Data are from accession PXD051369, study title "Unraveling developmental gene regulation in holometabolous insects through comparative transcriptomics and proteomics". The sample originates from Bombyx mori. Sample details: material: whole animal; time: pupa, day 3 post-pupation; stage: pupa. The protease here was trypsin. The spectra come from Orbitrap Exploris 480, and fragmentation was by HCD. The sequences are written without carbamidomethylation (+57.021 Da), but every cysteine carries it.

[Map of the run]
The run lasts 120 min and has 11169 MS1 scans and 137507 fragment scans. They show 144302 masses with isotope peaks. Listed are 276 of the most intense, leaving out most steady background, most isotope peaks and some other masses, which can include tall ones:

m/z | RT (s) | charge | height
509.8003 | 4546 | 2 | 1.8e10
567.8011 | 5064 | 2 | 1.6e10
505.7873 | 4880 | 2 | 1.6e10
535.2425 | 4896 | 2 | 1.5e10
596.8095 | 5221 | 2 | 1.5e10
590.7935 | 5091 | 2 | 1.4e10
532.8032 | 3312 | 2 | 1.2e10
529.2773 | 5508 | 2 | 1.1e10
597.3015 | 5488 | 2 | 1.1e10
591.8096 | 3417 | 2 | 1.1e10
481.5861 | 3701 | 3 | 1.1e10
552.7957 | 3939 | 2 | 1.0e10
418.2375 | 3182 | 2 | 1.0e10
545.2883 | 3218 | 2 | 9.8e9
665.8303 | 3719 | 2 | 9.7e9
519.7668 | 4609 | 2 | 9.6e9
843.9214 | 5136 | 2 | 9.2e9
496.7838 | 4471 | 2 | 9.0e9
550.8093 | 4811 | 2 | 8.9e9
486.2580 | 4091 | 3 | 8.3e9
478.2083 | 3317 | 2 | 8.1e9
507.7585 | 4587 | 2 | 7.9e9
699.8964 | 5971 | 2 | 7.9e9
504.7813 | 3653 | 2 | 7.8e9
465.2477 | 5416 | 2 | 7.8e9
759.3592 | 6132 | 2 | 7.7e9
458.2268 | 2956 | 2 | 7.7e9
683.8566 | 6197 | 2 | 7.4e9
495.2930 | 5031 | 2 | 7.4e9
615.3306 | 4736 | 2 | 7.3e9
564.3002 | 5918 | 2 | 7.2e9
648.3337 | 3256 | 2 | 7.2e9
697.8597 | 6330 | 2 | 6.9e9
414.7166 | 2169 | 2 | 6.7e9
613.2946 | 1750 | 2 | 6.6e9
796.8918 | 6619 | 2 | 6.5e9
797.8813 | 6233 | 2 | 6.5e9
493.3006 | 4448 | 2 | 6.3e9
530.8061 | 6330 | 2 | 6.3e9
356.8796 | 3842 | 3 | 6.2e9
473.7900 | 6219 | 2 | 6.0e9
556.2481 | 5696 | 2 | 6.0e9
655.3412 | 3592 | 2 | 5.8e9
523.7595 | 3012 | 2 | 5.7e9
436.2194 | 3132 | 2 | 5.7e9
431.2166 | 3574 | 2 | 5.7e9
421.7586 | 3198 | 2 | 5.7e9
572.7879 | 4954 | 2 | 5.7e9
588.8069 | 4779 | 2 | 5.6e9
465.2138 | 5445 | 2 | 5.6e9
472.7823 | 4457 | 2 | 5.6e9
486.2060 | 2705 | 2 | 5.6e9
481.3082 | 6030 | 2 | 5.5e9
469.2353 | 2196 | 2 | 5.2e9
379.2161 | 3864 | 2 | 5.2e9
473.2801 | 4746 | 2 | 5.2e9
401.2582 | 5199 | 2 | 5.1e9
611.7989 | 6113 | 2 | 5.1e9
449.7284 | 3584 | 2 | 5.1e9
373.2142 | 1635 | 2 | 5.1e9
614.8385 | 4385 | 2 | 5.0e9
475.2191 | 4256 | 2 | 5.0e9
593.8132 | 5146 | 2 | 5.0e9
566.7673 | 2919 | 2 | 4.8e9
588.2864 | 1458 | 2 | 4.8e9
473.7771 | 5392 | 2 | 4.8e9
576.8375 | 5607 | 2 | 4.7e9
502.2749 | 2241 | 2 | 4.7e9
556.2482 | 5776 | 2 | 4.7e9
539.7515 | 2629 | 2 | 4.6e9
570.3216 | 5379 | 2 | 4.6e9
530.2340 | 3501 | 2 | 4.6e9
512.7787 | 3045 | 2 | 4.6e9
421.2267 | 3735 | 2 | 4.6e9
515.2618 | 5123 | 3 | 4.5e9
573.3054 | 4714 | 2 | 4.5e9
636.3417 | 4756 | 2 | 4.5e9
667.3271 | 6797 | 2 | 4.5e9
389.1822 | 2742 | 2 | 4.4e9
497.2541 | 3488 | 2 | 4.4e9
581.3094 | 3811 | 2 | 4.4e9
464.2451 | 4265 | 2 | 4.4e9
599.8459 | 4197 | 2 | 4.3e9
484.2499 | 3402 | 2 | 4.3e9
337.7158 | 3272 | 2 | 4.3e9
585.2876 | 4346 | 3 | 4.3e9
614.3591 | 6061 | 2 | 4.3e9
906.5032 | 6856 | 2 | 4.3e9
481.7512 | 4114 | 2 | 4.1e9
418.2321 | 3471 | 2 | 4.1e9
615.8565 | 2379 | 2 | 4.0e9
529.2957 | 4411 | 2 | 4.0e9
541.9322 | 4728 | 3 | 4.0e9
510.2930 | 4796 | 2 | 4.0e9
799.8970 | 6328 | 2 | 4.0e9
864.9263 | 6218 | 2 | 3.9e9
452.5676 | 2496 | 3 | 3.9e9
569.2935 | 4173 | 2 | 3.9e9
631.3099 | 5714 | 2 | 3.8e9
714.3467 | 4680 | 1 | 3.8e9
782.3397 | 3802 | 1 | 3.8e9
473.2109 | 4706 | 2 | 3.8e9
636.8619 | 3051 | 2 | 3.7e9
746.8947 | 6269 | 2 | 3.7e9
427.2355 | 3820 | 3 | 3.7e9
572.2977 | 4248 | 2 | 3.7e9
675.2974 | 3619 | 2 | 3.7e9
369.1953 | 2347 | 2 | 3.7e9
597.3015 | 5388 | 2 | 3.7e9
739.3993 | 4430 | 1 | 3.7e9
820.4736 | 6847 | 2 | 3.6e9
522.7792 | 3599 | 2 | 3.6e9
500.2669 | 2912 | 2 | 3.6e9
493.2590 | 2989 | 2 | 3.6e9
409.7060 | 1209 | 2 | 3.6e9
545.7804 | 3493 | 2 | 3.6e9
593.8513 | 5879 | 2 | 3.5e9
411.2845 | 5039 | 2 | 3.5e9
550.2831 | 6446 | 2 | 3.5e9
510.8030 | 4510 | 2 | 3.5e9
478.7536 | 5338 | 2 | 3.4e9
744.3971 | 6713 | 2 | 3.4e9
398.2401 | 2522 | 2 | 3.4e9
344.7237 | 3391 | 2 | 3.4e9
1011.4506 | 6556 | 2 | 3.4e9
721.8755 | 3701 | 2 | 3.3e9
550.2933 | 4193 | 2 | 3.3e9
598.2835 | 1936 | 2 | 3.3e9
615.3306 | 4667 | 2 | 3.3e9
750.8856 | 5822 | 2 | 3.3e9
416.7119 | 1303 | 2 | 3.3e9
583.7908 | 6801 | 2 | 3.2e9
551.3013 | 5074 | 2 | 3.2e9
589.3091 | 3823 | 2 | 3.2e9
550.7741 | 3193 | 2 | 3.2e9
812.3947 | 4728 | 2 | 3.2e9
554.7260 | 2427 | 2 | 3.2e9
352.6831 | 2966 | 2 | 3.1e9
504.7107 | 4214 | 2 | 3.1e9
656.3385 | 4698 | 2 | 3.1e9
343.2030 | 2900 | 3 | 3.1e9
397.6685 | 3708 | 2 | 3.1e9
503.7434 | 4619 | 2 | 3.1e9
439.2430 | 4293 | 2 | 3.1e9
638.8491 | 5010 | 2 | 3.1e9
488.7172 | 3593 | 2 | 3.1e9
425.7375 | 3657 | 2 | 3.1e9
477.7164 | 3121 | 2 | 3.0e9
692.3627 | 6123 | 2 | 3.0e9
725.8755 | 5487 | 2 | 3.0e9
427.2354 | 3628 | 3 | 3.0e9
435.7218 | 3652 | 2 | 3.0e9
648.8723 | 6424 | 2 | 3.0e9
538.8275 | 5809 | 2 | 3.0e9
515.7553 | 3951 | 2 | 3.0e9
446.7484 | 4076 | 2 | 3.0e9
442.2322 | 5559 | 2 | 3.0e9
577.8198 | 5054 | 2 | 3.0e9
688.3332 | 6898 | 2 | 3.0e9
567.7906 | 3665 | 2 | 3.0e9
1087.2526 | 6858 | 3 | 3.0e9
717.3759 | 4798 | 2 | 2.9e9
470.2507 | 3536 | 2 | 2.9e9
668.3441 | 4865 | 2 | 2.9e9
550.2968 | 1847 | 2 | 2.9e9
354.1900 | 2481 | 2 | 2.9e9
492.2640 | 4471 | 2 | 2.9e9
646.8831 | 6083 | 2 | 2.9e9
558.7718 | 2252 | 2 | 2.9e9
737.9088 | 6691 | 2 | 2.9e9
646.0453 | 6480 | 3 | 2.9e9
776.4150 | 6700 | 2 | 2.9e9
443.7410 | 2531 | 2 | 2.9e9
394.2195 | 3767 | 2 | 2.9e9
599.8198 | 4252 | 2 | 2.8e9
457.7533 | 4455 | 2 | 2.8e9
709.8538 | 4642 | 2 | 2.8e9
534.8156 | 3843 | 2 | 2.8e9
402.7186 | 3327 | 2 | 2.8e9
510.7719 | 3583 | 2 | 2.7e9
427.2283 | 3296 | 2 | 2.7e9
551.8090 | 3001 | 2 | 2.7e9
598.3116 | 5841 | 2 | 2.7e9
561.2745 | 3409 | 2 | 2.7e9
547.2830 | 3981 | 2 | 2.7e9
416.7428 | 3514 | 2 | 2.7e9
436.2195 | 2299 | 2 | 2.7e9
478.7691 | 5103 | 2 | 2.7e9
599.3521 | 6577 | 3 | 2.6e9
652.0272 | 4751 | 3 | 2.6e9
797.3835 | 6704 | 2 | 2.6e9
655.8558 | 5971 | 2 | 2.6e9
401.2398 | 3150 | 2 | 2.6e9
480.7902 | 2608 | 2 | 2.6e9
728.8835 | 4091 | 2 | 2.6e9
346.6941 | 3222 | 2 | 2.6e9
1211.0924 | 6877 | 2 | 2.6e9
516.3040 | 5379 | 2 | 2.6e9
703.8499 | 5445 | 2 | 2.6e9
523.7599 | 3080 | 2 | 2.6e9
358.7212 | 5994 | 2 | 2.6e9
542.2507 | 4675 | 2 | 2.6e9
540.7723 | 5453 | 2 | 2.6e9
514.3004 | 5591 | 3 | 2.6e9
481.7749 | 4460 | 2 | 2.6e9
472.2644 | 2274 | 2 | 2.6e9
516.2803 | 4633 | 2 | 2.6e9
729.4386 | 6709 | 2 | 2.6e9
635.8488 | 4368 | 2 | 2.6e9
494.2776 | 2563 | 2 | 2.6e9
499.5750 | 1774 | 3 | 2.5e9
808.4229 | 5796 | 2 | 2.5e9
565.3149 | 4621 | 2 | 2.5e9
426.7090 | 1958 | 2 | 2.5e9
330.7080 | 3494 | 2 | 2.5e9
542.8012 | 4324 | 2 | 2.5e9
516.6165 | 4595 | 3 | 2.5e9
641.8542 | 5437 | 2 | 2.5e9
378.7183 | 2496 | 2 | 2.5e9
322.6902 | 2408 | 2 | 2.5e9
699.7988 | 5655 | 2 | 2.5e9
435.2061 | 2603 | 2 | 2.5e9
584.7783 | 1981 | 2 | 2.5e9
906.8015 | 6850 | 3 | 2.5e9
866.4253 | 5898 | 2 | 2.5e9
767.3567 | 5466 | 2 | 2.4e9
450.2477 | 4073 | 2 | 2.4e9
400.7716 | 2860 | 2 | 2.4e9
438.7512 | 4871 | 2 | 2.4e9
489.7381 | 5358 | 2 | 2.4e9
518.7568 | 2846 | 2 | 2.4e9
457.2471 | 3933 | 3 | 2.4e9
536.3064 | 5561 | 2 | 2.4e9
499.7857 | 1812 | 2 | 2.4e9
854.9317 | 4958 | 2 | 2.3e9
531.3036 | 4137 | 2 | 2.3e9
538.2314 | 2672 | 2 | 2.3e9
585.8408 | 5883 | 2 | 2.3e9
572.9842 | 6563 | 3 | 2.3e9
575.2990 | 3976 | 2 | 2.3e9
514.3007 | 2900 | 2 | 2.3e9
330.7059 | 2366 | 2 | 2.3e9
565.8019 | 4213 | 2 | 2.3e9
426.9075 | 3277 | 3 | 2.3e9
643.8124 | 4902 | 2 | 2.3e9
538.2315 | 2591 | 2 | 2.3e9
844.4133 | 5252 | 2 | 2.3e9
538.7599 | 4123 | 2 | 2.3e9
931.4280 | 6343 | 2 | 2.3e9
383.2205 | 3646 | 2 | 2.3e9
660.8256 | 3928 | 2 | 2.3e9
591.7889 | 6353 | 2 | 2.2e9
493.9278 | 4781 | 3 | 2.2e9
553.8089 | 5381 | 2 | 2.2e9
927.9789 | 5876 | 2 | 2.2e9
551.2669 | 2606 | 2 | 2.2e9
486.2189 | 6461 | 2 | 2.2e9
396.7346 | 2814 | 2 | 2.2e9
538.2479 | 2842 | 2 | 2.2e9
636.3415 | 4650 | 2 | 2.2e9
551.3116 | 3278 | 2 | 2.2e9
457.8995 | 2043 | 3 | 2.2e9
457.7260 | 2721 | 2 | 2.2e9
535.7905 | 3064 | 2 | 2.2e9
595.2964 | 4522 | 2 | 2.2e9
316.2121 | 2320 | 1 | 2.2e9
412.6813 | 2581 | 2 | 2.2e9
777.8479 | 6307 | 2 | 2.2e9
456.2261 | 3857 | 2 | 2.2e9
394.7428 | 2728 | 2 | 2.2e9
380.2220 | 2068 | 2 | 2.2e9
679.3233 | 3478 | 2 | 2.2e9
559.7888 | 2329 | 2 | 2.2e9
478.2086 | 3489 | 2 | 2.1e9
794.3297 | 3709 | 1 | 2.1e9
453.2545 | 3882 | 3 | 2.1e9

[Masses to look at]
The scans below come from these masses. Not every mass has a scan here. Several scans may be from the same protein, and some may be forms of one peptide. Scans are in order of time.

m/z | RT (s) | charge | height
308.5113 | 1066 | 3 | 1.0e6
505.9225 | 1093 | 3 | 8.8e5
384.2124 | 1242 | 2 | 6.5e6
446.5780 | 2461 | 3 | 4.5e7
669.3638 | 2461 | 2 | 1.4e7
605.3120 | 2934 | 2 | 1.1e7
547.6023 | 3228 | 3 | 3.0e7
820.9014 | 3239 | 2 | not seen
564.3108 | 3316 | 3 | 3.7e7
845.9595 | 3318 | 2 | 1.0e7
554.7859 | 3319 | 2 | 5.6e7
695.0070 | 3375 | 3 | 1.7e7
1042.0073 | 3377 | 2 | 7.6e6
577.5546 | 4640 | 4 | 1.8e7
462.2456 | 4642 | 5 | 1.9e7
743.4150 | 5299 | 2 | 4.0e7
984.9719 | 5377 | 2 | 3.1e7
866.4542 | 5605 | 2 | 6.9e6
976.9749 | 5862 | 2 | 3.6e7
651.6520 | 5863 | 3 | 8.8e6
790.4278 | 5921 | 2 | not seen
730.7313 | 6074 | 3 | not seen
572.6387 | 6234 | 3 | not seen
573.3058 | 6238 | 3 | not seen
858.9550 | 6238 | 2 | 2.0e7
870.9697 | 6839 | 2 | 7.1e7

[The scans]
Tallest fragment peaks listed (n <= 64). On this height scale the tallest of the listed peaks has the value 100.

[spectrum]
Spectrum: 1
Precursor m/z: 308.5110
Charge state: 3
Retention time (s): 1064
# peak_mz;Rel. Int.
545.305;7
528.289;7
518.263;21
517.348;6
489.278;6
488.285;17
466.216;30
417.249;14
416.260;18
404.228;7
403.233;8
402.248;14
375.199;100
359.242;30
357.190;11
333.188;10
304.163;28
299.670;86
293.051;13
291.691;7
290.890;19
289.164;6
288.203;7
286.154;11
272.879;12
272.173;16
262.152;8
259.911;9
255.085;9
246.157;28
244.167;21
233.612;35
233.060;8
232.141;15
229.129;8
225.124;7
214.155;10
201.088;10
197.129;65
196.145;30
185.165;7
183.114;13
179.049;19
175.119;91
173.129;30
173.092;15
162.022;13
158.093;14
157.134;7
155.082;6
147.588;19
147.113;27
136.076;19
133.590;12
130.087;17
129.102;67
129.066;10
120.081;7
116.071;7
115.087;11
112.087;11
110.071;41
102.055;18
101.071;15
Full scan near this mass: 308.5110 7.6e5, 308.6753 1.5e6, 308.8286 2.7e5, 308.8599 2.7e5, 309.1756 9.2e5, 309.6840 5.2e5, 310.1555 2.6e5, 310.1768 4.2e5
Fragment matches: 175.119 y1 +R, 246.157 y2 +A, 359.242 y3 +I, 147.588 b2++ +RH, 466.216 b4 +GD, 233.612 b4++, 158.093 y1-NH3, 229.129 y2-NH3, 110.071 immonium H, 112.087 immonium R-NH3
Proposed peptides: {"RHGDVIAR": 0.99}

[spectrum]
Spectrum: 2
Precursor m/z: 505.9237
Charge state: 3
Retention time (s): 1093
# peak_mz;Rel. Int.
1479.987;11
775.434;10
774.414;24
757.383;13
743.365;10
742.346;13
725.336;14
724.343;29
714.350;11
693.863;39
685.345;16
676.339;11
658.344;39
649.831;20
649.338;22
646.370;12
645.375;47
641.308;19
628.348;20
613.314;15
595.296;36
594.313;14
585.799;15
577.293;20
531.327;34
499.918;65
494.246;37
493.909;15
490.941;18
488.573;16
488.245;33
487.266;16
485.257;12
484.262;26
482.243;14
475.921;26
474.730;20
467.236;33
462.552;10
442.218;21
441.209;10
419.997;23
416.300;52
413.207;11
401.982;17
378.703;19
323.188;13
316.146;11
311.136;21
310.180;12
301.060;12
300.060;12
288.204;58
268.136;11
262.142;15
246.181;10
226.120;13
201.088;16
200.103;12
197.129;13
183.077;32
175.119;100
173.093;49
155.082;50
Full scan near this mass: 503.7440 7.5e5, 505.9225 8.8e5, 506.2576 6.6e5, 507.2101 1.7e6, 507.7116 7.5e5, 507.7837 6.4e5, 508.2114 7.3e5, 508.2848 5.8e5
Fragment matches: 175.119 y1 +R, 288.204 y2 +L, 416.300 y3 +K, 531.327 y4 +D, 645.375 y5 +N, 323.188 y5++, 774.414 y6 +E, 594.313 y9++ +RQE, 658.344 y10++ +Q, 693.863 y11++ +A, 201.088 b2 +EA, 613.314 b5 +QRQ, 742.346 b6 +E, 628.348 y5-NH3, 757.383 y6-NH3, 378.703 y6-H2O++, 585.799 y9-NH3++, 649.338 y10-H2O++, 649.831 y10-NH3++, 685.345 y11-NH3++, 183.077 b2-H2O, 311.136 b3-H2O, 467.236 b4-H2O, 595.296 b5-H2O, 724.343 b6-H2O, 173.093 a2, 499.918 precursor-H2O+++, 200.103 int. AQ, 484.262 int. AQRQ
Proposed peptides: {"EAQRQEENDKLR": 0.99}

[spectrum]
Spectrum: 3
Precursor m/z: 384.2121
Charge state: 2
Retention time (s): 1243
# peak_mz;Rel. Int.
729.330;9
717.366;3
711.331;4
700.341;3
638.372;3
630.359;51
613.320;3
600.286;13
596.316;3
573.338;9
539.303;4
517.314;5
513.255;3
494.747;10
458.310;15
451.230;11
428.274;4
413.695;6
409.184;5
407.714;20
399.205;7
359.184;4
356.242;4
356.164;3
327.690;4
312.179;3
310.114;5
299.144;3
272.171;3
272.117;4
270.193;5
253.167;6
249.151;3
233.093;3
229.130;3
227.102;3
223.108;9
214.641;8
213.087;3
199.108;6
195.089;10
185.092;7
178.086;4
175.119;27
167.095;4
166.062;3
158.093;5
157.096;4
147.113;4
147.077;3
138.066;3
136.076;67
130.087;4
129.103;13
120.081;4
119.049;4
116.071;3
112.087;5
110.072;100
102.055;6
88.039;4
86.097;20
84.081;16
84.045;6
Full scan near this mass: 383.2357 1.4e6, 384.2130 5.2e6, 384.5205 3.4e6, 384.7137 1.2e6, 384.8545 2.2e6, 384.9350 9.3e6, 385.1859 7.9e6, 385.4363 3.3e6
Fragment matches: 175.119 y1 +R, 458.310 y4 +VIA, 573.338 y5 +D, 630.359 y6 +G, 195.089 b2 +HG, 310.114 b3 +D, 409.184 b4 +V, 158.093 y1-NH3, 229.130 y2-NH3, 167.095 a2, 86.097 immonium L/I, 88.039 immonium D, 110.072 immonium H, 112.087 immonium R-NH3
Proposed peptides: {"HGDVIAR": 0.99}
Probable second peptide in the scan: LRNPDDPESNSHR (4+, m/z 384.93): 270.193 b2, 312.179 y2, 513.255 y4, 596.316 b5, 600.286 y5, 729.330 y6

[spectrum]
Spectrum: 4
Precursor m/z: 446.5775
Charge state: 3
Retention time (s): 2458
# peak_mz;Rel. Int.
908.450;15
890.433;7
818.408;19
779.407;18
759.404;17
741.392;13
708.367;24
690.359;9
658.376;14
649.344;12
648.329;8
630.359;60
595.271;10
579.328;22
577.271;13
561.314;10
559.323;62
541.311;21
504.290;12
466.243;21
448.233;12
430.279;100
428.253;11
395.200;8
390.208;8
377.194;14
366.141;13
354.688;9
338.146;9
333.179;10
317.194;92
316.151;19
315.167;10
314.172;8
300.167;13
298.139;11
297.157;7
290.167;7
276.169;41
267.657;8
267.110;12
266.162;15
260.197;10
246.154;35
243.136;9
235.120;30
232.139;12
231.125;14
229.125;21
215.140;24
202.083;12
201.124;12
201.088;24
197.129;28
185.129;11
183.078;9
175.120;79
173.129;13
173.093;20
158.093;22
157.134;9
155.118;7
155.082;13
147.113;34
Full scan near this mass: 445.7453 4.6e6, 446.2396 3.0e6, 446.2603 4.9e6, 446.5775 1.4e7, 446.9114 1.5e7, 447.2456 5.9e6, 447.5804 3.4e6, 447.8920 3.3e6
Fragment matches: 175.120 y1 +R, 246.154 y2 +A, 317.194 y3 +A, 430.279 y4 +L, 559.323 y5 +E, 630.359 y6 +A, 759.404 y7 +E, 266.162 b2 +KH, 466.243 b4 +EA, 579.328 b5 +L, 290.167 b5++, 708.367 b6 +E, 354.688 b6++, 779.407 b7 +A, 390.208 b7++, 908.450 b8 +E, 158.093 y1-NH3, 300.167 y3-NH3, 541.311 y5-H2O, 741.392 y7-H2O, 377.194 b3-H2O, 448.233 b4-H2O, 561.314 b5-H2O, 690.359 b6-H2O, 890.433 b8-H2O, 157.134 int. AL-CO, 173.093 int. EA-CO, 183.078 int. EA-H2O, 185.129 int. AL, 201.088 int. EA, 215.140 int. LE-CO, 243.136 int. LE, 267.110 int. HE, 314.172 int. EAL, 338.146 int. HEA
Proposed peptides: {"KHEALEAELAAR": 0.98}

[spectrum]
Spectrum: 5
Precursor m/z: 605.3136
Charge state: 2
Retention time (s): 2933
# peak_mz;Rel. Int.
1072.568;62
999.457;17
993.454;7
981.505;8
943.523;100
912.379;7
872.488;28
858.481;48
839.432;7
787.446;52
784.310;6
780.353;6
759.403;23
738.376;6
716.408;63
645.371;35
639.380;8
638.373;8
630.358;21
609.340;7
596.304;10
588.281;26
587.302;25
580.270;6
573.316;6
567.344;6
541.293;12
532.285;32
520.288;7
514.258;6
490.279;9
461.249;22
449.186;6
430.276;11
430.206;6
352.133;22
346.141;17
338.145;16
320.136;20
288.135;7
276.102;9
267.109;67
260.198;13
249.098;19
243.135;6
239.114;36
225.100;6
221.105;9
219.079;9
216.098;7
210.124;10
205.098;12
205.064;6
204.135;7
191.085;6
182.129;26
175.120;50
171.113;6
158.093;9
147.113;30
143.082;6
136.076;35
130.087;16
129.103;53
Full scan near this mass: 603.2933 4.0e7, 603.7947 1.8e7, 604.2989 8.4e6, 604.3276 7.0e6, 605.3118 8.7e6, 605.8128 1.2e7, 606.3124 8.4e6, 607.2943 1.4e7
Relative to scan 4, this peptide measures about 128.10 Da lighter. The peaks in common include that scan's y1, y4, y6 and y7. Shifted by that mass: that scan's b4 to 338.145 (b3 here), b6 to 580.270 (b5 here), b8 to 780.353 (b7 here).
Fragment matches: 175.120 y1 +R, 430.276 y4 +LAA, 630.358 y6 +AE, 759.403 y7 +E, 872.488 y8 +L, 943.523 y9 +A, 1072.568 y10 +E, 267.109 b2 +HE, 338.145 b3 +A, 580.270 b5 +LE, 780.353 b7 +AE, 158.093 y1-NH3, 249.098 b2-H2O, 320.136 b3-H2O, 239.114 a2, 596.304 precursor-H2O++
Proposed peptides: {"HEALEAELAAR": 0.99}
Probable second peptide in the scan: FGM[+15.9949]AAALAGTQR (2+, m/z 605.31): 205.098 b2, 352.133 b3, 461.249 y4, 532.285 y5, 645.371 y6, 716.408 y7, 787.446 y8, 858.481 y9

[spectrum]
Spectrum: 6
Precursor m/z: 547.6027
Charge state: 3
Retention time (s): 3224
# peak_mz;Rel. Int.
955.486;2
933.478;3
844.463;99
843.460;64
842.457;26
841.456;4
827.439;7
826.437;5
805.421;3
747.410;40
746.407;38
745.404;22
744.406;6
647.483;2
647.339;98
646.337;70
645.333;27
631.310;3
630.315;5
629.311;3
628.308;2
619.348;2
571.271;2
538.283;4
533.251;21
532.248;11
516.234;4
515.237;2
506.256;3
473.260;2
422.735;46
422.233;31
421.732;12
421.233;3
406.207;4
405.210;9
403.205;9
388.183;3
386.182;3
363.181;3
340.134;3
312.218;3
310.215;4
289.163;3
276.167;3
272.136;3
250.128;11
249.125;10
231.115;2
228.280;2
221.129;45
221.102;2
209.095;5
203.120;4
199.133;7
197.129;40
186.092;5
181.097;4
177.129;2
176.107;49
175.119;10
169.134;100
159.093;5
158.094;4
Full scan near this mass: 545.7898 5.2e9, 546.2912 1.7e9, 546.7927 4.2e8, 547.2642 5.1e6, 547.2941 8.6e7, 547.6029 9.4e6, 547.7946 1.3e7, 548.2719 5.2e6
Fragment matches: 175.119 y1 +R, 276.167 y2 +T, 405.210 y3 +E, 506.256 y4 +T, 619.348 y5 +L, 805.421 y6 +W, 933.478 y7 +Q, 571.271 b5, 158.094 y1-NH3, 388.183 y3-NH3, 159.093 immonium W
Proposed peptides: {"HANTFHQWLTETR": 0.90}

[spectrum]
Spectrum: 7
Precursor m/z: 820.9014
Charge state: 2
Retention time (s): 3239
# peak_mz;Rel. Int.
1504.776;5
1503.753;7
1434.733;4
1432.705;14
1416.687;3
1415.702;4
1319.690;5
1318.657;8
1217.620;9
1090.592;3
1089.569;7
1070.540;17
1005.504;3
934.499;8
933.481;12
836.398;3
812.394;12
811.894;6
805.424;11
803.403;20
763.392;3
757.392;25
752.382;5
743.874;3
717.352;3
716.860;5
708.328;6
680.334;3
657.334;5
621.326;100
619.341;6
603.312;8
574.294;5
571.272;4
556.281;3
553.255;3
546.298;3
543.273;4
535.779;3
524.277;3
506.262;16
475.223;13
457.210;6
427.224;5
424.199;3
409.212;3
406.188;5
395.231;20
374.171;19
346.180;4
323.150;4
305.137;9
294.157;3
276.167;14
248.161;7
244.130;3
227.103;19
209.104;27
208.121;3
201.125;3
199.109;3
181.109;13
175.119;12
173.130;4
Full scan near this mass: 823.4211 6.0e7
The same neutral mass as scan 6, at another charge and at about the same time. Shared peaks include that scan's b5, y1, y2, y4, y5, y6 and y7.
Fragment matches: 175.119 y1 +R, 276.167 y2 +T, 506.262 y4 +TE, 619.341 y5 +L, 805.424 y6 +W, 933.481 y7 +Q, 1070.540 y8 +H, 535.779 y8++, 1217.620 y9 +F, 1318.657 y10 +T, 1432.705 y11 +N, 716.860 y11++, 1503.753 y12 +A, 752.382 y12++, 209.104 b2 +HA, 323.150 b3 +N, 424.199 b4 +T, 571.272 b5 +F, 708.328 b6 +H, 836.398 b7 +Q, 1415.702 y11-NH3, 743.874 y12-NH3++, 305.137 b3-H2O, 406.188 b4-H2O, 553.255 b5-H2O, 181.109 a2, 543.273 a5, 680.334 a6, 811.894 precursor-H2O++, 812.394 precursor-NH3++
Proposed peptides: {"HANTFHQWLTETR": 0.99}

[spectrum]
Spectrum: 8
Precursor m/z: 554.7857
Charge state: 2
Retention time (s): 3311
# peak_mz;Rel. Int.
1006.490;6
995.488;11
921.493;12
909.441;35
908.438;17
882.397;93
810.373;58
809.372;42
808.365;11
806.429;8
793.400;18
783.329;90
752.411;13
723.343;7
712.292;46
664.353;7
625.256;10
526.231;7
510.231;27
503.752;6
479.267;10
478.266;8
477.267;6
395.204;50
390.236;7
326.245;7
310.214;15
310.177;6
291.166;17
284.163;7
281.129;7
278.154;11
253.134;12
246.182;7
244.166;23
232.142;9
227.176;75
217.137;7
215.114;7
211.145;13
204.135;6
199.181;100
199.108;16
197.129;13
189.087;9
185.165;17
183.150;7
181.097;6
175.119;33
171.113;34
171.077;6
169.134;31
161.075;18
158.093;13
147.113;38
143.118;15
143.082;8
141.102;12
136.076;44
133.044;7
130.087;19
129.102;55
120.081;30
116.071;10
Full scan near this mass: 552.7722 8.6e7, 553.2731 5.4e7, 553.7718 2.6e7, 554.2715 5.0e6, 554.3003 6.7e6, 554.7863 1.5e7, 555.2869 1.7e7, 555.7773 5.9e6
Fragment matches: 175.119 y1 +R, 232.142 y2 +G, 395.204 y3 +Y, 510.231 y4 +D, 625.256 y5 +D, 712.292 y6 +S, 783.329 y7 +A, 882.397 y8 +V, 995.488 y9 +L, 227.176 b2 +LL, 326.245 b3 +V, 158.093 y1-NH3, 215.114 y2-NH3, 199.181 a2, 143.118 int. VA-CO, 171.113 int. VA, 136.076 immonium Y
Proposed peptides: {"LLVASDDYGR": 0.99}

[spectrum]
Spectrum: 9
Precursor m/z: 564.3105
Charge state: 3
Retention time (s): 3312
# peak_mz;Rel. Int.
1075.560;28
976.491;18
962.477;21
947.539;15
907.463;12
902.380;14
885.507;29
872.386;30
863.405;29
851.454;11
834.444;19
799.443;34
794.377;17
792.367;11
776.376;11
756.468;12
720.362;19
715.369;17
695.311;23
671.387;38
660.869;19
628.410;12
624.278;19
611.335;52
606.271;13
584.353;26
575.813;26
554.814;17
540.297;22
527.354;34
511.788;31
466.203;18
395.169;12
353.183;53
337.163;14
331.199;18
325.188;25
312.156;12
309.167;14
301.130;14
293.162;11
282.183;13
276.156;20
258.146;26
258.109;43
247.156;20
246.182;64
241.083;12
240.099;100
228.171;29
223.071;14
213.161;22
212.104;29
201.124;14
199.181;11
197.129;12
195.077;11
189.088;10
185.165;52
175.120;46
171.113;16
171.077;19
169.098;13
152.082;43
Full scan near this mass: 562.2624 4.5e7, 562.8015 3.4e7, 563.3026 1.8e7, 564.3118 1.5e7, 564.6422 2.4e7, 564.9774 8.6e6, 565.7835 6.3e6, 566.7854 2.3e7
Fragment matches: 246.182 y2 +VK, 527.354 y5 +PAI, 628.410 y6 +T, 756.468 y7 +Q, 885.507 y8 +E, 511.788 y9++ +H, 540.297 y10++ +G, 575.813 y11++ +A, 611.335 y12++ +A, 660.869 y13++ +V, 258.109 b2 +EQ, 228.171 y2-H2O, 240.099 b2-H2O, 241.083 b2-NH3, 353.183 b3-H2O, 282.183 int. PAI, 337.163 int. AAGH, 395.169 int. HEQ
Proposed peptides: {"EQLVAAGHEQTPAIVK": 0.99}

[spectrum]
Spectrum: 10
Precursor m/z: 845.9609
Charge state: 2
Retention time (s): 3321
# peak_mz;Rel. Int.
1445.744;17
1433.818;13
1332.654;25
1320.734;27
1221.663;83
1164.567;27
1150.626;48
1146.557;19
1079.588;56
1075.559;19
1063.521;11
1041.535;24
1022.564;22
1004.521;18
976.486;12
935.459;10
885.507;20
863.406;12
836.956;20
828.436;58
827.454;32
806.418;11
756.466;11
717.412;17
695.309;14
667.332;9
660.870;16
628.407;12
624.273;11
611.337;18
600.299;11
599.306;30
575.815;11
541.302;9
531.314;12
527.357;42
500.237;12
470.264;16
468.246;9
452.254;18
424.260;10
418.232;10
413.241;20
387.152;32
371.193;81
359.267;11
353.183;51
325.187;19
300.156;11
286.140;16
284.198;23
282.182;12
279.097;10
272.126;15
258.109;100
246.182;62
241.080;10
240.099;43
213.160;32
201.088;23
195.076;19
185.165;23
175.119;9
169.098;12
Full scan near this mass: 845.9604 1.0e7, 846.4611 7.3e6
The same neutral mass as scan 9, at another charge and at about the same time. The peaks in common include that scan's y2, y5, y6, y7, y8, y11++, y12++ and y13++.
Fragment matches: 246.182 y2 +VK, 359.267 y3 +I, 527.357 y5 +PA, 628.407 y6 +T, 756.466 y7 +Q, 885.507 y8 +E, 1022.564 y9 +H, 1079.588 y10 +G, 1150.626 y11 +A, 575.815 y11++, 1221.663 y12 +A, 611.337 y12++, 1320.734 y13 +V, 660.870 y13++, 1433.818 y14 +L, 717.412 y14++, 258.109 b2 +EQ, 371.193 b3 +L, 470.264 b4 +V, 541.302 b5 +A, 806.418 b8 +AGH, 935.459 b9 +E, 1063.521 b10 +Q, 1164.567 b11 +T, 1332.654 b13 +PA, 1445.744 b14 +I, 240.099 b2-H2O, 241.080 b2-NH3, 353.183 b3-H2O, 452.254 b4-H2O, 1146.557 b11-H2O, 836.956 precursor-H2O++, 169.098 int. PA, 185.165 int. LV-CO, 213.160 int. LV, 282.182 int. PAI, 284.198 int. LVA
Proposed peptides: {"EQLVAAGHEQTPAIVK": 0.99}

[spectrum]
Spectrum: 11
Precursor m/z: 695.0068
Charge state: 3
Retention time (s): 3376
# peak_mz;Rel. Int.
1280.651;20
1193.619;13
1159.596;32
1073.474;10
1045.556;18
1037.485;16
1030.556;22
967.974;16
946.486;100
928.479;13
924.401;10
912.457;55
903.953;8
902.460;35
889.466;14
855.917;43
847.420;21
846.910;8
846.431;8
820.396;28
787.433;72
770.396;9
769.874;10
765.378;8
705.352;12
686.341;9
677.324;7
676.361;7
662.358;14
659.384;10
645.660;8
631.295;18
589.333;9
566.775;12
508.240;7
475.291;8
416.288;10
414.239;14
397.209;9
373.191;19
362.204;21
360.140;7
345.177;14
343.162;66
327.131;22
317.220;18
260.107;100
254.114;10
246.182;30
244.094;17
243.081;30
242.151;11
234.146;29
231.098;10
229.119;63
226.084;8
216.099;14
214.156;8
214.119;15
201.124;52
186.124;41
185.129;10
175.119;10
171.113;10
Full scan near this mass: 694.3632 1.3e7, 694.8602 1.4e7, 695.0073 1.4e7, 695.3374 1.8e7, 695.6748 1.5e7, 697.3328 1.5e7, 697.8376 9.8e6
Fragment matches: 234.146 y2 +SK, 362.204 y3 +Q, 475.291 y4 +I, 589.333 y5 +N, 787.433 y7 +PT, 902.460 y8 +D, 1030.556 y9 +K, 1193.619 y10 +Y, 1280.651 y11 +S, 705.352 y12++ +E, 769.874 y13++ +E, 820.396 y14++ +T, 855.917 y15++ +A, 912.457 y16++ +L, 260.107 b2 +MQ, 373.191 b3 +L, 345.177 y3-NH3, 846.910 y15-H2O++, 967.974 y17-NH3++, 243.081 b2-NH3, 185.129 int. LA, 214.156 int. QL-CO, 216.099 int. TN, 231.098 int. TE, 242.151 int. QL, 360.140 int. TEE, 414.239 int. QLAT, 508.240 int. ESYK
Proposed peptides: {"MQLATEESYKDPTNIQSK": 0.99}

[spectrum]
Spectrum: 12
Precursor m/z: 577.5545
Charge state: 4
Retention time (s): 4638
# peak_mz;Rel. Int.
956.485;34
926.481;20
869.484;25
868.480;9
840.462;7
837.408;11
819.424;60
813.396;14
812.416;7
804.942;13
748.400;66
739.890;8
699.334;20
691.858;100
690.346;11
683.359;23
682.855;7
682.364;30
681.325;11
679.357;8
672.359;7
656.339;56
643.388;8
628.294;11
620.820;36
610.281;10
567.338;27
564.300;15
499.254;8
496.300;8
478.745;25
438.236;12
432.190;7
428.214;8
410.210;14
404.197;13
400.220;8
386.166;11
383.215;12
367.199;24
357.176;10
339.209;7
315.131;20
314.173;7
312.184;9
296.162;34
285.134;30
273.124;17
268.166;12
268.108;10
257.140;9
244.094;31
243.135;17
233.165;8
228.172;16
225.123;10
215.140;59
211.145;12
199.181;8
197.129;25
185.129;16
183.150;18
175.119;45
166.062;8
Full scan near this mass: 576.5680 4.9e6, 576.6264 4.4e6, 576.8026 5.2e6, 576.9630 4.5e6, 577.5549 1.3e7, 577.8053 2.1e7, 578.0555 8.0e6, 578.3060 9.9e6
Fragment matches: 175.119 y1 +R, 383.215 y3 +AH, 496.300 y4 +L, 567.338 y5 +A, 682.364 y6 +D, 819.424 y7 +H, 956.485 y8 +H, 478.745 y8++, 620.820 y11++ +GNL, 656.339 y12++ +A, 691.858 y13++ +A, 748.400 y14++ +L, 804.942 y15++ +L, 840.462 y16++ +A, 926.481 y18++ +GD, 243.135 b2 +EL, 314.173 b3 +A, 628.294 b7, 699.334 b8 +A, 812.416 b9 +L, 682.855 y13-H2O++, 739.890 y14-NH3++, 225.123 b2-H2O, 296.162 b3-H2O, 367.199 b4-H2O, 438.236 b5-H2O, 610.281 b7-H2O, 681.325 b8-H2O, 215.140 a2, 185.129 int. LA, 244.094 int. AGD, 315.131 int. AAGD, 357.176 int. GDAL
Proposed peptides: {"ELAAAGDALLAAGNLHHDALAHR": 0.99}

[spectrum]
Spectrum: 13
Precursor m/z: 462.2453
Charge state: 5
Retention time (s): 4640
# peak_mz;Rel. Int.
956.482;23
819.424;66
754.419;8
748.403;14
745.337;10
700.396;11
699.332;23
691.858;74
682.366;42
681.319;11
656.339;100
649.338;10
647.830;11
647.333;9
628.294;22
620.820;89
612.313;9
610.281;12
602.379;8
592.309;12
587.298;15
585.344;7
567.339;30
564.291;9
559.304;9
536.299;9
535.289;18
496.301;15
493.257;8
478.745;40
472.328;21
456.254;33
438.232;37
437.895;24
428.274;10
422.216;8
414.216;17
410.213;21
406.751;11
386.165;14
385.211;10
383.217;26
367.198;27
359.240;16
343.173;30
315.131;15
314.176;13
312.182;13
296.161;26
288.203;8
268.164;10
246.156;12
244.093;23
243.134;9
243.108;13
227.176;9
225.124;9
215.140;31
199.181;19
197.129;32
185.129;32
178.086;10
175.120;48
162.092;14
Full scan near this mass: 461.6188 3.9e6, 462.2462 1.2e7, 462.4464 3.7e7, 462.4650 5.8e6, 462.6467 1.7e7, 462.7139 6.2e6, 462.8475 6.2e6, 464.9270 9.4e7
Same neutral mass as scan 12, in a different charge state and at about the same time. Shared peaks include scan 12's y6, y7, y8, y8++, y11++, y12++, y13++ and y14++.
Fragment matches: 175.120 y1 +R, 312.182 y2 +H, 383.217 y3 +A, 496.301 y4 +L, 567.339 y5 +A, 682.366 y6 +D, 819.424 y7 +H, 410.213 y7++, 956.482 y8 +H, 478.745 y8++, 535.289 y9++ +L, 592.309 y10++ +N, 620.820 y11++ +G, 414.216 y11+++, 656.339 y12++ +A, 437.895 y12+++, 691.858 y13++ +A, 748.403 y14++ +L, 243.134 b2 +EL, 314.176 b3 +A, 385.211 b4 +A, 456.254 b5 +A, 628.294 b7 +GD, 699.332 b8 +A, 612.313 y11-NH3++, 647.333 y12-H2O++, 647.830 y12-NH3++, 225.124 b2-H2O, 296.161 b3-H2O, 367.198 b4-H2O, 438.232 b5-H2O, 610.281 b7-H2O, 681.319 b8-H2O, 215.140 a2, 185.129 int. LA, 199.181 int. LL-CO, 227.176 int. LL, 243.108 int. AGN, 244.093 int. AGD, 315.131 int. AAGD, 422.216 int. GNLH
Proposed peptides: {"ELAAAGDALLAAGNLHHDALAHR": 0.99}

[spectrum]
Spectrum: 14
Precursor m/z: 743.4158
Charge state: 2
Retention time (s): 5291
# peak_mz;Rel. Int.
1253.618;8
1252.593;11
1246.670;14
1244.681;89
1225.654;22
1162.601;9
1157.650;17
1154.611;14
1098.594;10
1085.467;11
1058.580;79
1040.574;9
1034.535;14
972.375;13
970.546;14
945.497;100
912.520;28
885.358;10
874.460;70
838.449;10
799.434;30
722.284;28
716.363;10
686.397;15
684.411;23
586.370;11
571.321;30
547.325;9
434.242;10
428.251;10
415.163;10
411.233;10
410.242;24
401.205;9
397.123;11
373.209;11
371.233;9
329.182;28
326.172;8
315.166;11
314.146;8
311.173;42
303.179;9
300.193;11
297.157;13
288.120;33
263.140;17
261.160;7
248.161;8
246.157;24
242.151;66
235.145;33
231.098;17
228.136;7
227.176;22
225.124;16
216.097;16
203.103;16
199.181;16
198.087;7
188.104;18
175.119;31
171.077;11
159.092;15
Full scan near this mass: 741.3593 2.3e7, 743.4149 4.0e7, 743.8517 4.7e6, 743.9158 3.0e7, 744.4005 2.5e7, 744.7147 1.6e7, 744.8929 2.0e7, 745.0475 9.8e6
Fragment matches: 175.119 y1 +R, 303.179 y2 +Q, 686.397 y6, 874.460 y8 +MG, 945.497 y9 +A, 1058.580 y10 +L, 1157.650 y11 +V, 1244.681 y12 +S, 242.151 b2 +IQ, 329.182 b3 +S, 428.251 b4 +V, 225.124 b2-NH3, 311.173 b3-H2O, 410.242 b4-H2O, 188.104 int. QS-CO, 198.087 int. QS-H2O, 216.097 int. QS, 228.136 int. NL, 297.157 int. QSV-H2O, 300.193 int. SVL, 315.166 int. QSV, 371.233 int. SVLA
Proposed peptides: {"IQSVLAMGGNLVQR": 0.99}
Probable second peptide in the scan: YVANQLDLPLDAR (2+, m/z 744.39): 246.157 y2, 263.140 b2, 571.321 y5, 799.434 y7, 912.520 y8, 1040.574 y9, 1225.654 y11

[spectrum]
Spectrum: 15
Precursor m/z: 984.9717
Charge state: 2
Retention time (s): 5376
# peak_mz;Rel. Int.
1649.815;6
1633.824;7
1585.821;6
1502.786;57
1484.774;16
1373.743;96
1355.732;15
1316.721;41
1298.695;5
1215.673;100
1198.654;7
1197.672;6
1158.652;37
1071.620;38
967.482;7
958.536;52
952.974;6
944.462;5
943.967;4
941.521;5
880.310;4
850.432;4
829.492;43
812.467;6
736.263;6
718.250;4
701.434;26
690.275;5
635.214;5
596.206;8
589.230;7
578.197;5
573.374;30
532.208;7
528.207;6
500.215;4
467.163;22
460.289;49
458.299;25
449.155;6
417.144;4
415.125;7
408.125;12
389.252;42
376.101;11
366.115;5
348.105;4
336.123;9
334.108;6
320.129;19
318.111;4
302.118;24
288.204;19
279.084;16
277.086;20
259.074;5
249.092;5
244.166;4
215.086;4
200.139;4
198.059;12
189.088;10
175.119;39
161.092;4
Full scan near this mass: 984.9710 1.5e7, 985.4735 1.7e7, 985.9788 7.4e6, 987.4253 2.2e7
Fragment matches: 175.119 y1 +R, 288.204 y2 +L, 389.252 y3 +T, 460.289 y4 +A, 573.374 y5 +L, 701.434 y6 +Q, 829.492 y7 +Q, 958.536 y8 +E, 1071.620 y9 +L, 1158.652 y10 +S, 1215.673 y11 +G, 1316.721 y12 +T, 1373.743 y13 +G, 1502.786 y14 +E, 1649.815 y15 +M[+15.9949], 189.088 b2 +TS, 320.129 b3 +M, 467.163 b4 +M[+15.9949], 596.206 b5 +E, 812.467 y7-NH3, 1197.672 y11-H2O, 1198.654 y11-NH3, 1355.732 y13-H2O, 1484.774 y14-H2O, 1585.821 y15-CH4SO, 302.118 b3-H2O, 449.155 b4-H2O, 532.208 b5-CH4SO, 578.197 b5-H2O, 589.230 b6-CH4SO, 635.214 b6-H2O, 690.275 b7-CH4SO, 736.263 b7-H2O, 161.092 a2, 952.974 precursor-CH4SO++, 249.092 int. M[+15.9949]E-CO, 259.074 int. M[+15.9949]E-H2O, 277.086 int. M[+15.9949]E, 279.084 int. MM[+15.9949], 334.108 int. M[+15.9949]EG, 348.105 int. SMM[+15.9949]-H2O, 366.115 int. SMM[+15.9949], 408.125 int. MM[+15.9949]E
Proposed peptides: {"TSMM[+15.9949]EGTGSLEQQLATLR": 0.95}

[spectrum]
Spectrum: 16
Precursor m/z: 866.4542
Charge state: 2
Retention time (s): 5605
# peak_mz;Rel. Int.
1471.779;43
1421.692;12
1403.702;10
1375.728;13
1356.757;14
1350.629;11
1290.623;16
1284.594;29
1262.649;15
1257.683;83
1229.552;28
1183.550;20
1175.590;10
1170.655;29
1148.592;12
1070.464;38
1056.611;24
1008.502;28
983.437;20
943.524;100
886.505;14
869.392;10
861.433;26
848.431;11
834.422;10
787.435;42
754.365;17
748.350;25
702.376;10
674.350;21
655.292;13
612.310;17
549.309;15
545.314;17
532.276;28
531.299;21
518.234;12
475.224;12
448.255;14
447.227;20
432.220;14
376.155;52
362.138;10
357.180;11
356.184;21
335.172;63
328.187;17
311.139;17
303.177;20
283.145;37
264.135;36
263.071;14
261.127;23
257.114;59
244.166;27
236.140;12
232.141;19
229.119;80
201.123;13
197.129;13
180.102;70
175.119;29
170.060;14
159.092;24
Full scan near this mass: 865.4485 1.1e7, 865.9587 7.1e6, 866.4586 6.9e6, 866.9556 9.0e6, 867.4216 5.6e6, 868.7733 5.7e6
Fragment matches: 175.119 y1 +R, 303.177 y2 +Q, 432.220 y3 +E, 674.350 y5 +EI, 787.435 y6 +L, 886.505 y7 +V, 943.524 y8 +G, 1056.611 y9 +L, 1170.655 y10 +N, 1257.683 y11 +S, 1356.757 y12 +V, 1471.779 y13 +D, 261.127 b2 +LM[+15.9949], 376.155 b3 +D, 475.224 b4 +V, 197.129 b2-CH4SO, 447.227 a4, 362.138 int. M[+15.9949]DV
Proposed peptides: {"LM[+15.9949]DVSNLGVLEIEQR": 0.99}

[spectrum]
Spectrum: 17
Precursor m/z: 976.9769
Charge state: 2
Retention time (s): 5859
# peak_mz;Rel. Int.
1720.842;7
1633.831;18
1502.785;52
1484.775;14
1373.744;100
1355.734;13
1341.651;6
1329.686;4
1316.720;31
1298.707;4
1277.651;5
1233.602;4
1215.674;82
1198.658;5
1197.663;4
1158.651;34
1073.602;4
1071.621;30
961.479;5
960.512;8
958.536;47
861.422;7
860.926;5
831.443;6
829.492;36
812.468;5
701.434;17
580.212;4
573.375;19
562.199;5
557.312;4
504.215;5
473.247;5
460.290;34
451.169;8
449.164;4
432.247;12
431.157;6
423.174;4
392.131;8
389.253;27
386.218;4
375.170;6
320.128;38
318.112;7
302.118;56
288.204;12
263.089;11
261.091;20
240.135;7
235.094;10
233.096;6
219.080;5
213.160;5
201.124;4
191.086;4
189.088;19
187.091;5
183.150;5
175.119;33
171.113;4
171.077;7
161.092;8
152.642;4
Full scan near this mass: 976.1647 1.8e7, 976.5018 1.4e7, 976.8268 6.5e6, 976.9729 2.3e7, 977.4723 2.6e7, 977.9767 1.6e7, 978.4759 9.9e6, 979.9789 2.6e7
Against scan 15, the neutral mass is about 15.99 Da lighter. The peaks in common include that scan's y7, y8, y9, y10, y11, y12, y13 and y14. Moved by the same mass: that scan's b4 to 451.169, b5 to 580.212, y15 to 1633.831.
Fragment matches: 175.119 y1 +R, 288.204 y2 +L, 389.253 y3 +T, 460.290 y4 +A, 573.375 y5 +L, 701.434 y6 +Q, 829.492 y7 +Q, 958.536 y8 +E, 1071.621 y9 +L, 1158.651 y10 +S, 1215.674 y11 +G, 1316.720 y12 +T, 1373.744 y13 +G, 1502.785 y14 +E, 1633.831 y15 +M, 189.088 b2 +TS, 320.128 b3 +M, 451.169 b4 +M, 580.212 b5 +E, 812.468 y7-NH3, 1197.663 y11-H2O, 1298.707 y12-H2O, 1355.734 y13-H2O, 1484.775 y14-H2O, 171.077 b2-H2O, 302.118 b3-H2O, 562.199 b5-H2O, 161.092 a2, 423.174 a4, 191.086 int. SM-CO, 201.124 int. SL, 219.080 int. SM, 233.096 int. ME-CO, 235.094 int. MM-CO, 261.091 int. ME, 263.089 int. MM, 318.112 int. MEG, 392.131 int. MME, 1198.658 y11-H2O M+1
Proposed peptides: {"TSMMEGTGSLEQQLATLR": 0.99}

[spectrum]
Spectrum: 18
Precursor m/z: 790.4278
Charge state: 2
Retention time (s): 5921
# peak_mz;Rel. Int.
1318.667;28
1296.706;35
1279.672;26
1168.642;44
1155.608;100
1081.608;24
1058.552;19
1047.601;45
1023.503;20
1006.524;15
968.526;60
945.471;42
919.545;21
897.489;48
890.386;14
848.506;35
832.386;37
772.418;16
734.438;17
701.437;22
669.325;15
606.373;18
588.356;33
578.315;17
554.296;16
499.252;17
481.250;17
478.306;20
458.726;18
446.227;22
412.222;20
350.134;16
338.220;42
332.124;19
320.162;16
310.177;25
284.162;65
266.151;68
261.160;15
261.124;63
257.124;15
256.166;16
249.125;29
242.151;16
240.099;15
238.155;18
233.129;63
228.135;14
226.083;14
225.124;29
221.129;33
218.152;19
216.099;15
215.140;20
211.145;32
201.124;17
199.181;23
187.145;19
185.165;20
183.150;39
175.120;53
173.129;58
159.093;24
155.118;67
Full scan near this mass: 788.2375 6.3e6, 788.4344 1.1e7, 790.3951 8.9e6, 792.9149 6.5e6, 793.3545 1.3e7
Fragment matches: 218.152 y2 +AK, 478.306 y4 +FL, 897.489 y7 +YQQ, 968.526 y8 +A, 1081.608 y9 +L, 1168.642 y10 +S, 1296.706 y11 +Q, 284.162 b2 +[+42.0106]-LQ, 412.222 b3 +Q, 499.252 b4 +S, 201.124 y2-NH3, 1279.672 y11-NH3, 266.151 b2-H2O, 256.166 a2
Proposed peptides: {"[+42.0106]-LQQSLAYQQFLAK": 0.80}

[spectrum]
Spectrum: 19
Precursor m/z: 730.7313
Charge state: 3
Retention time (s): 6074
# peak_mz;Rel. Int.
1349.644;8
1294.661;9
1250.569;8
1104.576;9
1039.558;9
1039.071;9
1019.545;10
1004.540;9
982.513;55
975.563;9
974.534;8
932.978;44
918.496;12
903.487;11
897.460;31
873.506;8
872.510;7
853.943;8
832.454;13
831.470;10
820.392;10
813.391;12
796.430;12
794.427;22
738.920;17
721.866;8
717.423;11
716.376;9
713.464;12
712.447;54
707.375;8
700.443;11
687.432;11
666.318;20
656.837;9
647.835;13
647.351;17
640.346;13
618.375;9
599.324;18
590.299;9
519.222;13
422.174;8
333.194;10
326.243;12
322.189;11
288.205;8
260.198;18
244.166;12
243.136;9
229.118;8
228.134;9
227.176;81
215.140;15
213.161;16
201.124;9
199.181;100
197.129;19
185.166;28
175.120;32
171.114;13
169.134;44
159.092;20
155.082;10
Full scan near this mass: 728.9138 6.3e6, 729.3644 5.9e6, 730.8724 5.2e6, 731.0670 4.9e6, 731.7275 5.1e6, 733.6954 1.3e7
Fragment matches: 260.198 y2 +LK, 244.166 y4++ +NL, 738.920 y13++, 796.430 y14++ +D, 853.943 y15++ +D, 897.460 y16++ +S, 932.978 y17++ +A, 982.513 y18++ +V, 227.176 b2 +LL, 326.243 b3 +V, 199.181 a2
Proposed peptides: {"LLVASDDYGRDLTGVQNLLK": 0.90}

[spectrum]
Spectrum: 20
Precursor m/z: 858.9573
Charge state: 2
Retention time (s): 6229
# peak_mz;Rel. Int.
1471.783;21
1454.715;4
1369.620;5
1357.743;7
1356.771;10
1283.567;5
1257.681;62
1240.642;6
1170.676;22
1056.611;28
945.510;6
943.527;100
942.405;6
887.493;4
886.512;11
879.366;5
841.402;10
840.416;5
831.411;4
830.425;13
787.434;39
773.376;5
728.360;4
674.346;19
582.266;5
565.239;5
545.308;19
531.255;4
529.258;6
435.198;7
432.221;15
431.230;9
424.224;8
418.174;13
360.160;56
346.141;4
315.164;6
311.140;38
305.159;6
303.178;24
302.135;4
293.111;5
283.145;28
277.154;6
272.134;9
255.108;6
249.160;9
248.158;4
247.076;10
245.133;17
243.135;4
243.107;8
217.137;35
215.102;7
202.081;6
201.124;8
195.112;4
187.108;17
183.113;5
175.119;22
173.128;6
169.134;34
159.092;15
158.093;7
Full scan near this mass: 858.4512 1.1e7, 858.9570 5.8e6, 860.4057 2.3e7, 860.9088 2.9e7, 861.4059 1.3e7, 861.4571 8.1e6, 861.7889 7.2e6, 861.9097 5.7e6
Fragment matches: 175.119 y1 +R, 303.178 y2 +Q, 432.221 y3 +E, 545.308 y4 +I, 674.346 y5 +E, 787.434 y6 +L, 886.512 y7 +V, 943.527 y8 +G, 1056.611 y9 +L, 1257.681 y11 +SN, 1356.771 y12 +V, 1471.783 y13 +D, 245.133 b2 +LM, 360.160 b3 +D, 158.093 y1-NH3, 1240.642 y11-NH3, 217.137 a2, 187.108 int. VS, 202.081 int. SN, 215.102 int. DV, 243.135 int. LE, 247.076 int. MD, 302.135 int. DVS
Proposed peptides: {"LMDVSNLGVLEIEQR at M+1": 0.99}

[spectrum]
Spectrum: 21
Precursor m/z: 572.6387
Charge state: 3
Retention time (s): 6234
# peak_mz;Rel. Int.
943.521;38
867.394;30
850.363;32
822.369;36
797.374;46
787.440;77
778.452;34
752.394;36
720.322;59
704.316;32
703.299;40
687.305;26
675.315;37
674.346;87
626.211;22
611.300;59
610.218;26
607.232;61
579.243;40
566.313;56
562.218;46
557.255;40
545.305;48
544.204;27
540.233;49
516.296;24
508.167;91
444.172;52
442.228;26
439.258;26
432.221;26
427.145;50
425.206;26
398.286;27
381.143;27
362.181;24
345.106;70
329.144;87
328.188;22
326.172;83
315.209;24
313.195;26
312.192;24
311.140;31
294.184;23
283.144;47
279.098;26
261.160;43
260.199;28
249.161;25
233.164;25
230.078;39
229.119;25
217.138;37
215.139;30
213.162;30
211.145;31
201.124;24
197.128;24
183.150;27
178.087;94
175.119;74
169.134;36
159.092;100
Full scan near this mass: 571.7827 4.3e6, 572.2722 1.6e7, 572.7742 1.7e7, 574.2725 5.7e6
Relative to scan 16, the neutral mass is about 16.00 Da lighter. Recurring here: scan 16's y1, y3, y5 and y8.
Fragment matches: 175.119 y1 +R, 432.221 y3 +EQ, 545.305 y4 +I, 674.346 y5 +E, 943.521 y8 +GVL, 217.138 a2
Proposed peptides: {"LMDVSNLGVLEIEQR": 0.90}

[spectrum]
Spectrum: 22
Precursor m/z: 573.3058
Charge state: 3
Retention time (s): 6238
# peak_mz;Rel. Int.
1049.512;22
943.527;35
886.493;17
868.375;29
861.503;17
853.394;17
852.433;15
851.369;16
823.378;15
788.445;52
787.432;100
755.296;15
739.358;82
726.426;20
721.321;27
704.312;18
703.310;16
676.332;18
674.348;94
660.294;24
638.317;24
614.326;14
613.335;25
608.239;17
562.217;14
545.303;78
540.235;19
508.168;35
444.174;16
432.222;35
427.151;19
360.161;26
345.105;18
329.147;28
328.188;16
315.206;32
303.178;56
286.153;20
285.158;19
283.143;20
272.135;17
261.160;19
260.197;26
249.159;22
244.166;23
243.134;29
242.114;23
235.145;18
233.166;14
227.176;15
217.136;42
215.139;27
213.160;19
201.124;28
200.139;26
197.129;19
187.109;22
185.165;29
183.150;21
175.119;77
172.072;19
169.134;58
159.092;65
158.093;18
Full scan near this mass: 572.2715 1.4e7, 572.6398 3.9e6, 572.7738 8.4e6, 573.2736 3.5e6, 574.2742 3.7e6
Fragment matches: 175.119 y1 +R, 303.178 y2 +Q, 432.222 y3 +E, 545.303 y4 +I, 674.348 y5 +E, 787.432 y6 +L, 886.493 y7 +V, 943.527 y8 +G, 360.161 b3 +LMD, 660.294 b6 +VSN, 158.093 y1-NH3, 286.153 y2-NH3, 217.136 a2, 285.158 int. NLG
Proposed peptides: {"LMDVSNLGVLEIEQR at M+2": 0.98}

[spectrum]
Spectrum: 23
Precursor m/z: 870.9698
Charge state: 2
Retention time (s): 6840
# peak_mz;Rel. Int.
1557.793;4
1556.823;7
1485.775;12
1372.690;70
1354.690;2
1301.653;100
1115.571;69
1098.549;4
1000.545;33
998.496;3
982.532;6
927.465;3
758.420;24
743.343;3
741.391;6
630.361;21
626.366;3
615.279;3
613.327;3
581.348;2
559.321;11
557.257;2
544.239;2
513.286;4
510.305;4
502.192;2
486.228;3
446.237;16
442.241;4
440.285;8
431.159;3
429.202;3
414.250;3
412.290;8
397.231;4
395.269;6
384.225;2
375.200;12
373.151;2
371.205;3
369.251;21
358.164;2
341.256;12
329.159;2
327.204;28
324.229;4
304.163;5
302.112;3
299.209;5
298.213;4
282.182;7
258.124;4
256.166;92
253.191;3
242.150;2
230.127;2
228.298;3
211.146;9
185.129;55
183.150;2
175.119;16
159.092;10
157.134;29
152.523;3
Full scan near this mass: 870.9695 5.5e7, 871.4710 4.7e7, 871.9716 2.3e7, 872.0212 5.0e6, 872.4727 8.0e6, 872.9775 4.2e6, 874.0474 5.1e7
Fragment matches: 175.119 y1 +R, 304.163 y2 +E, 375.200 y3 +A, 446.237 y4 +A, 559.321 y5 +L, 630.361 y6 +A, 758.420 y7 +Q, 1000.545 y9 +EL, 1115.571 y10 +D, 1301.653 y11 +W, 1372.690 y12 +A, 1485.775 y13 +L, 1556.823 y14 +A, 185.129 b2 +AL, 256.166 b3 +A, 369.251 b4 +L, 440.285 b5 +A, 626.366 b6 +W, 741.391 b7 +D, 613.327 y6-NH3, 982.532 y9-H2O, 1098.549 y10-NH3, 1354.690 y12-H2O, 157.134 a2, 341.256 a4, 412.290 a5, 230.127 int. AW-CO, 242.150 int. LQ, 258.124 int. AW, 298.213 int. LAL, 302.112 int. WD, 327.204 int. ALAA, 358.164 int. DEL, 373.151 int. AWD, 384.225 int. QALA, 431.159 int. WDE, 502.192 int. AWDE, 544.239 int. WDEL, 159.092 immonium W
Proposed peptides: {"ALALAWDELQALAAER": 0.99}

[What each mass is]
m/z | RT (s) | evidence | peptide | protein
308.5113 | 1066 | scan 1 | RHGDVIAR | Spectrin alpha chain (A0A8R2C711)
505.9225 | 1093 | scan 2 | EAQRQEENDKLR | Spectrin alpha chain (A0A8R2C711)
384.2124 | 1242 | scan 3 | HGDVIAR | Spectrin alpha chain (A0A8R2C711)
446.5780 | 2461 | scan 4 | KHEALEAELAAR | Spectrin alpha chain (A0A8R2C711)
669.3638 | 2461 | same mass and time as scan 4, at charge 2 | KHEALEAELAAR | Spectrin alpha chain (A0A8R2C711)
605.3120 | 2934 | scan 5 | HEALEAELAAR | Spectrin alpha chain (A0A8R2C711)
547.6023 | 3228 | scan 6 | HANTFHQWLTETR | Spectrin alpha chain (A0A8R2C711)
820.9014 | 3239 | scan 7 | HANTFHQWLTETR | Spectrin alpha chain (A0A8R2C711)
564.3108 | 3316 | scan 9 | EQLVAAGHEQTPAIVK | Spectrin alpha chain (A0A8R2C711)
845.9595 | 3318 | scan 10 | EQLVAAGHEQTPAIVK | Spectrin alpha chain (A0A8R2C711)
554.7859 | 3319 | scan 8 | LLVASDDYGR | Spectrin alpha chain (A0A8R2C711)
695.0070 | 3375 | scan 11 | MQLATEESYKDPTNIQSK | Spectrin alpha chain (A0A8R2C711)
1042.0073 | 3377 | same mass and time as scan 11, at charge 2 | MQLATEESYKDPTNIQSK | Spectrin alpha chain (A0A8R2C711)
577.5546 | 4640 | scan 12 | ELAAAGDALLAAGNLHHDALAHR | Spectrin alpha chain (A0A8R2C711)
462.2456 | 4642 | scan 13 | ELAAAGDALLAAGNLHHDALAHR | Spectrin alpha chain (A0A8R2C711)
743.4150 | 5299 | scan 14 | IQSVLAMGGNLVQR | Spectrin alpha chain (A0A8R2C711)
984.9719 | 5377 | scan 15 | TSMM[+15.9949]EGTGSLEQQLATLR | Spectrin alpha chain (A0A8R2C711)
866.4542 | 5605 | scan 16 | LM[+15.9949]DVSNLGVLEIEQR | Spectrin alpha chain (A0A8R2C711)
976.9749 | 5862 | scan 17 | TSMMEGTGSLEQQLATLR | Spectrin alpha chain (A0A8R2C711)
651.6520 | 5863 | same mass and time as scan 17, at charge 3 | TSMMEGTGSLEQQLATLR | Spectrin alpha chain (A0A8R2C711)
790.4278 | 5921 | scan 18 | [+42.0106]-LQQSLAYQQFLAK (uncertain) | Spectrin alpha chain (A0A8R2C711), if the peptide is right
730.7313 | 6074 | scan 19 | LLVASDDYGRDLTGVQNLLK | Spectrin alpha chain (A0A8R2C711)
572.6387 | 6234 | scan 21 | LMDVSNLGVLEIEQR | Spectrin alpha chain (A0A8R2C711)
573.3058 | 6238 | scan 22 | LMDVSNLGVLEIEQR at M+2 | Spectrin alpha chain (A0A8R2C711)
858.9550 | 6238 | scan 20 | LMDVSNLGVLEIEQR at M+1 | Spectrin alpha chain (A0A8R2C711)
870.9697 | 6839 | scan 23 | ALALAWDELQALAAER | Spectrin alpha chain (A0A8R2C711)

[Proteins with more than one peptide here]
- Scans 1, 2, 3, 4, 5, 6, 7, 8, 9, 10, 11, 12, 13, 14, 15, 16, 17, 19, 20, 21, 22 and 23: 15 peptides of Spectrin alpha chain (A0A8R2C711). These scans cover residues 1539-1556, 1574-1587, 1753-1772, 1798-1812, 1815-1830, 1879-1890, 1896-1918, 2009-2032, 2164-2175, 2181-2193 and 2202-2219 of its 2444 residues. Scan 18 may belong here too.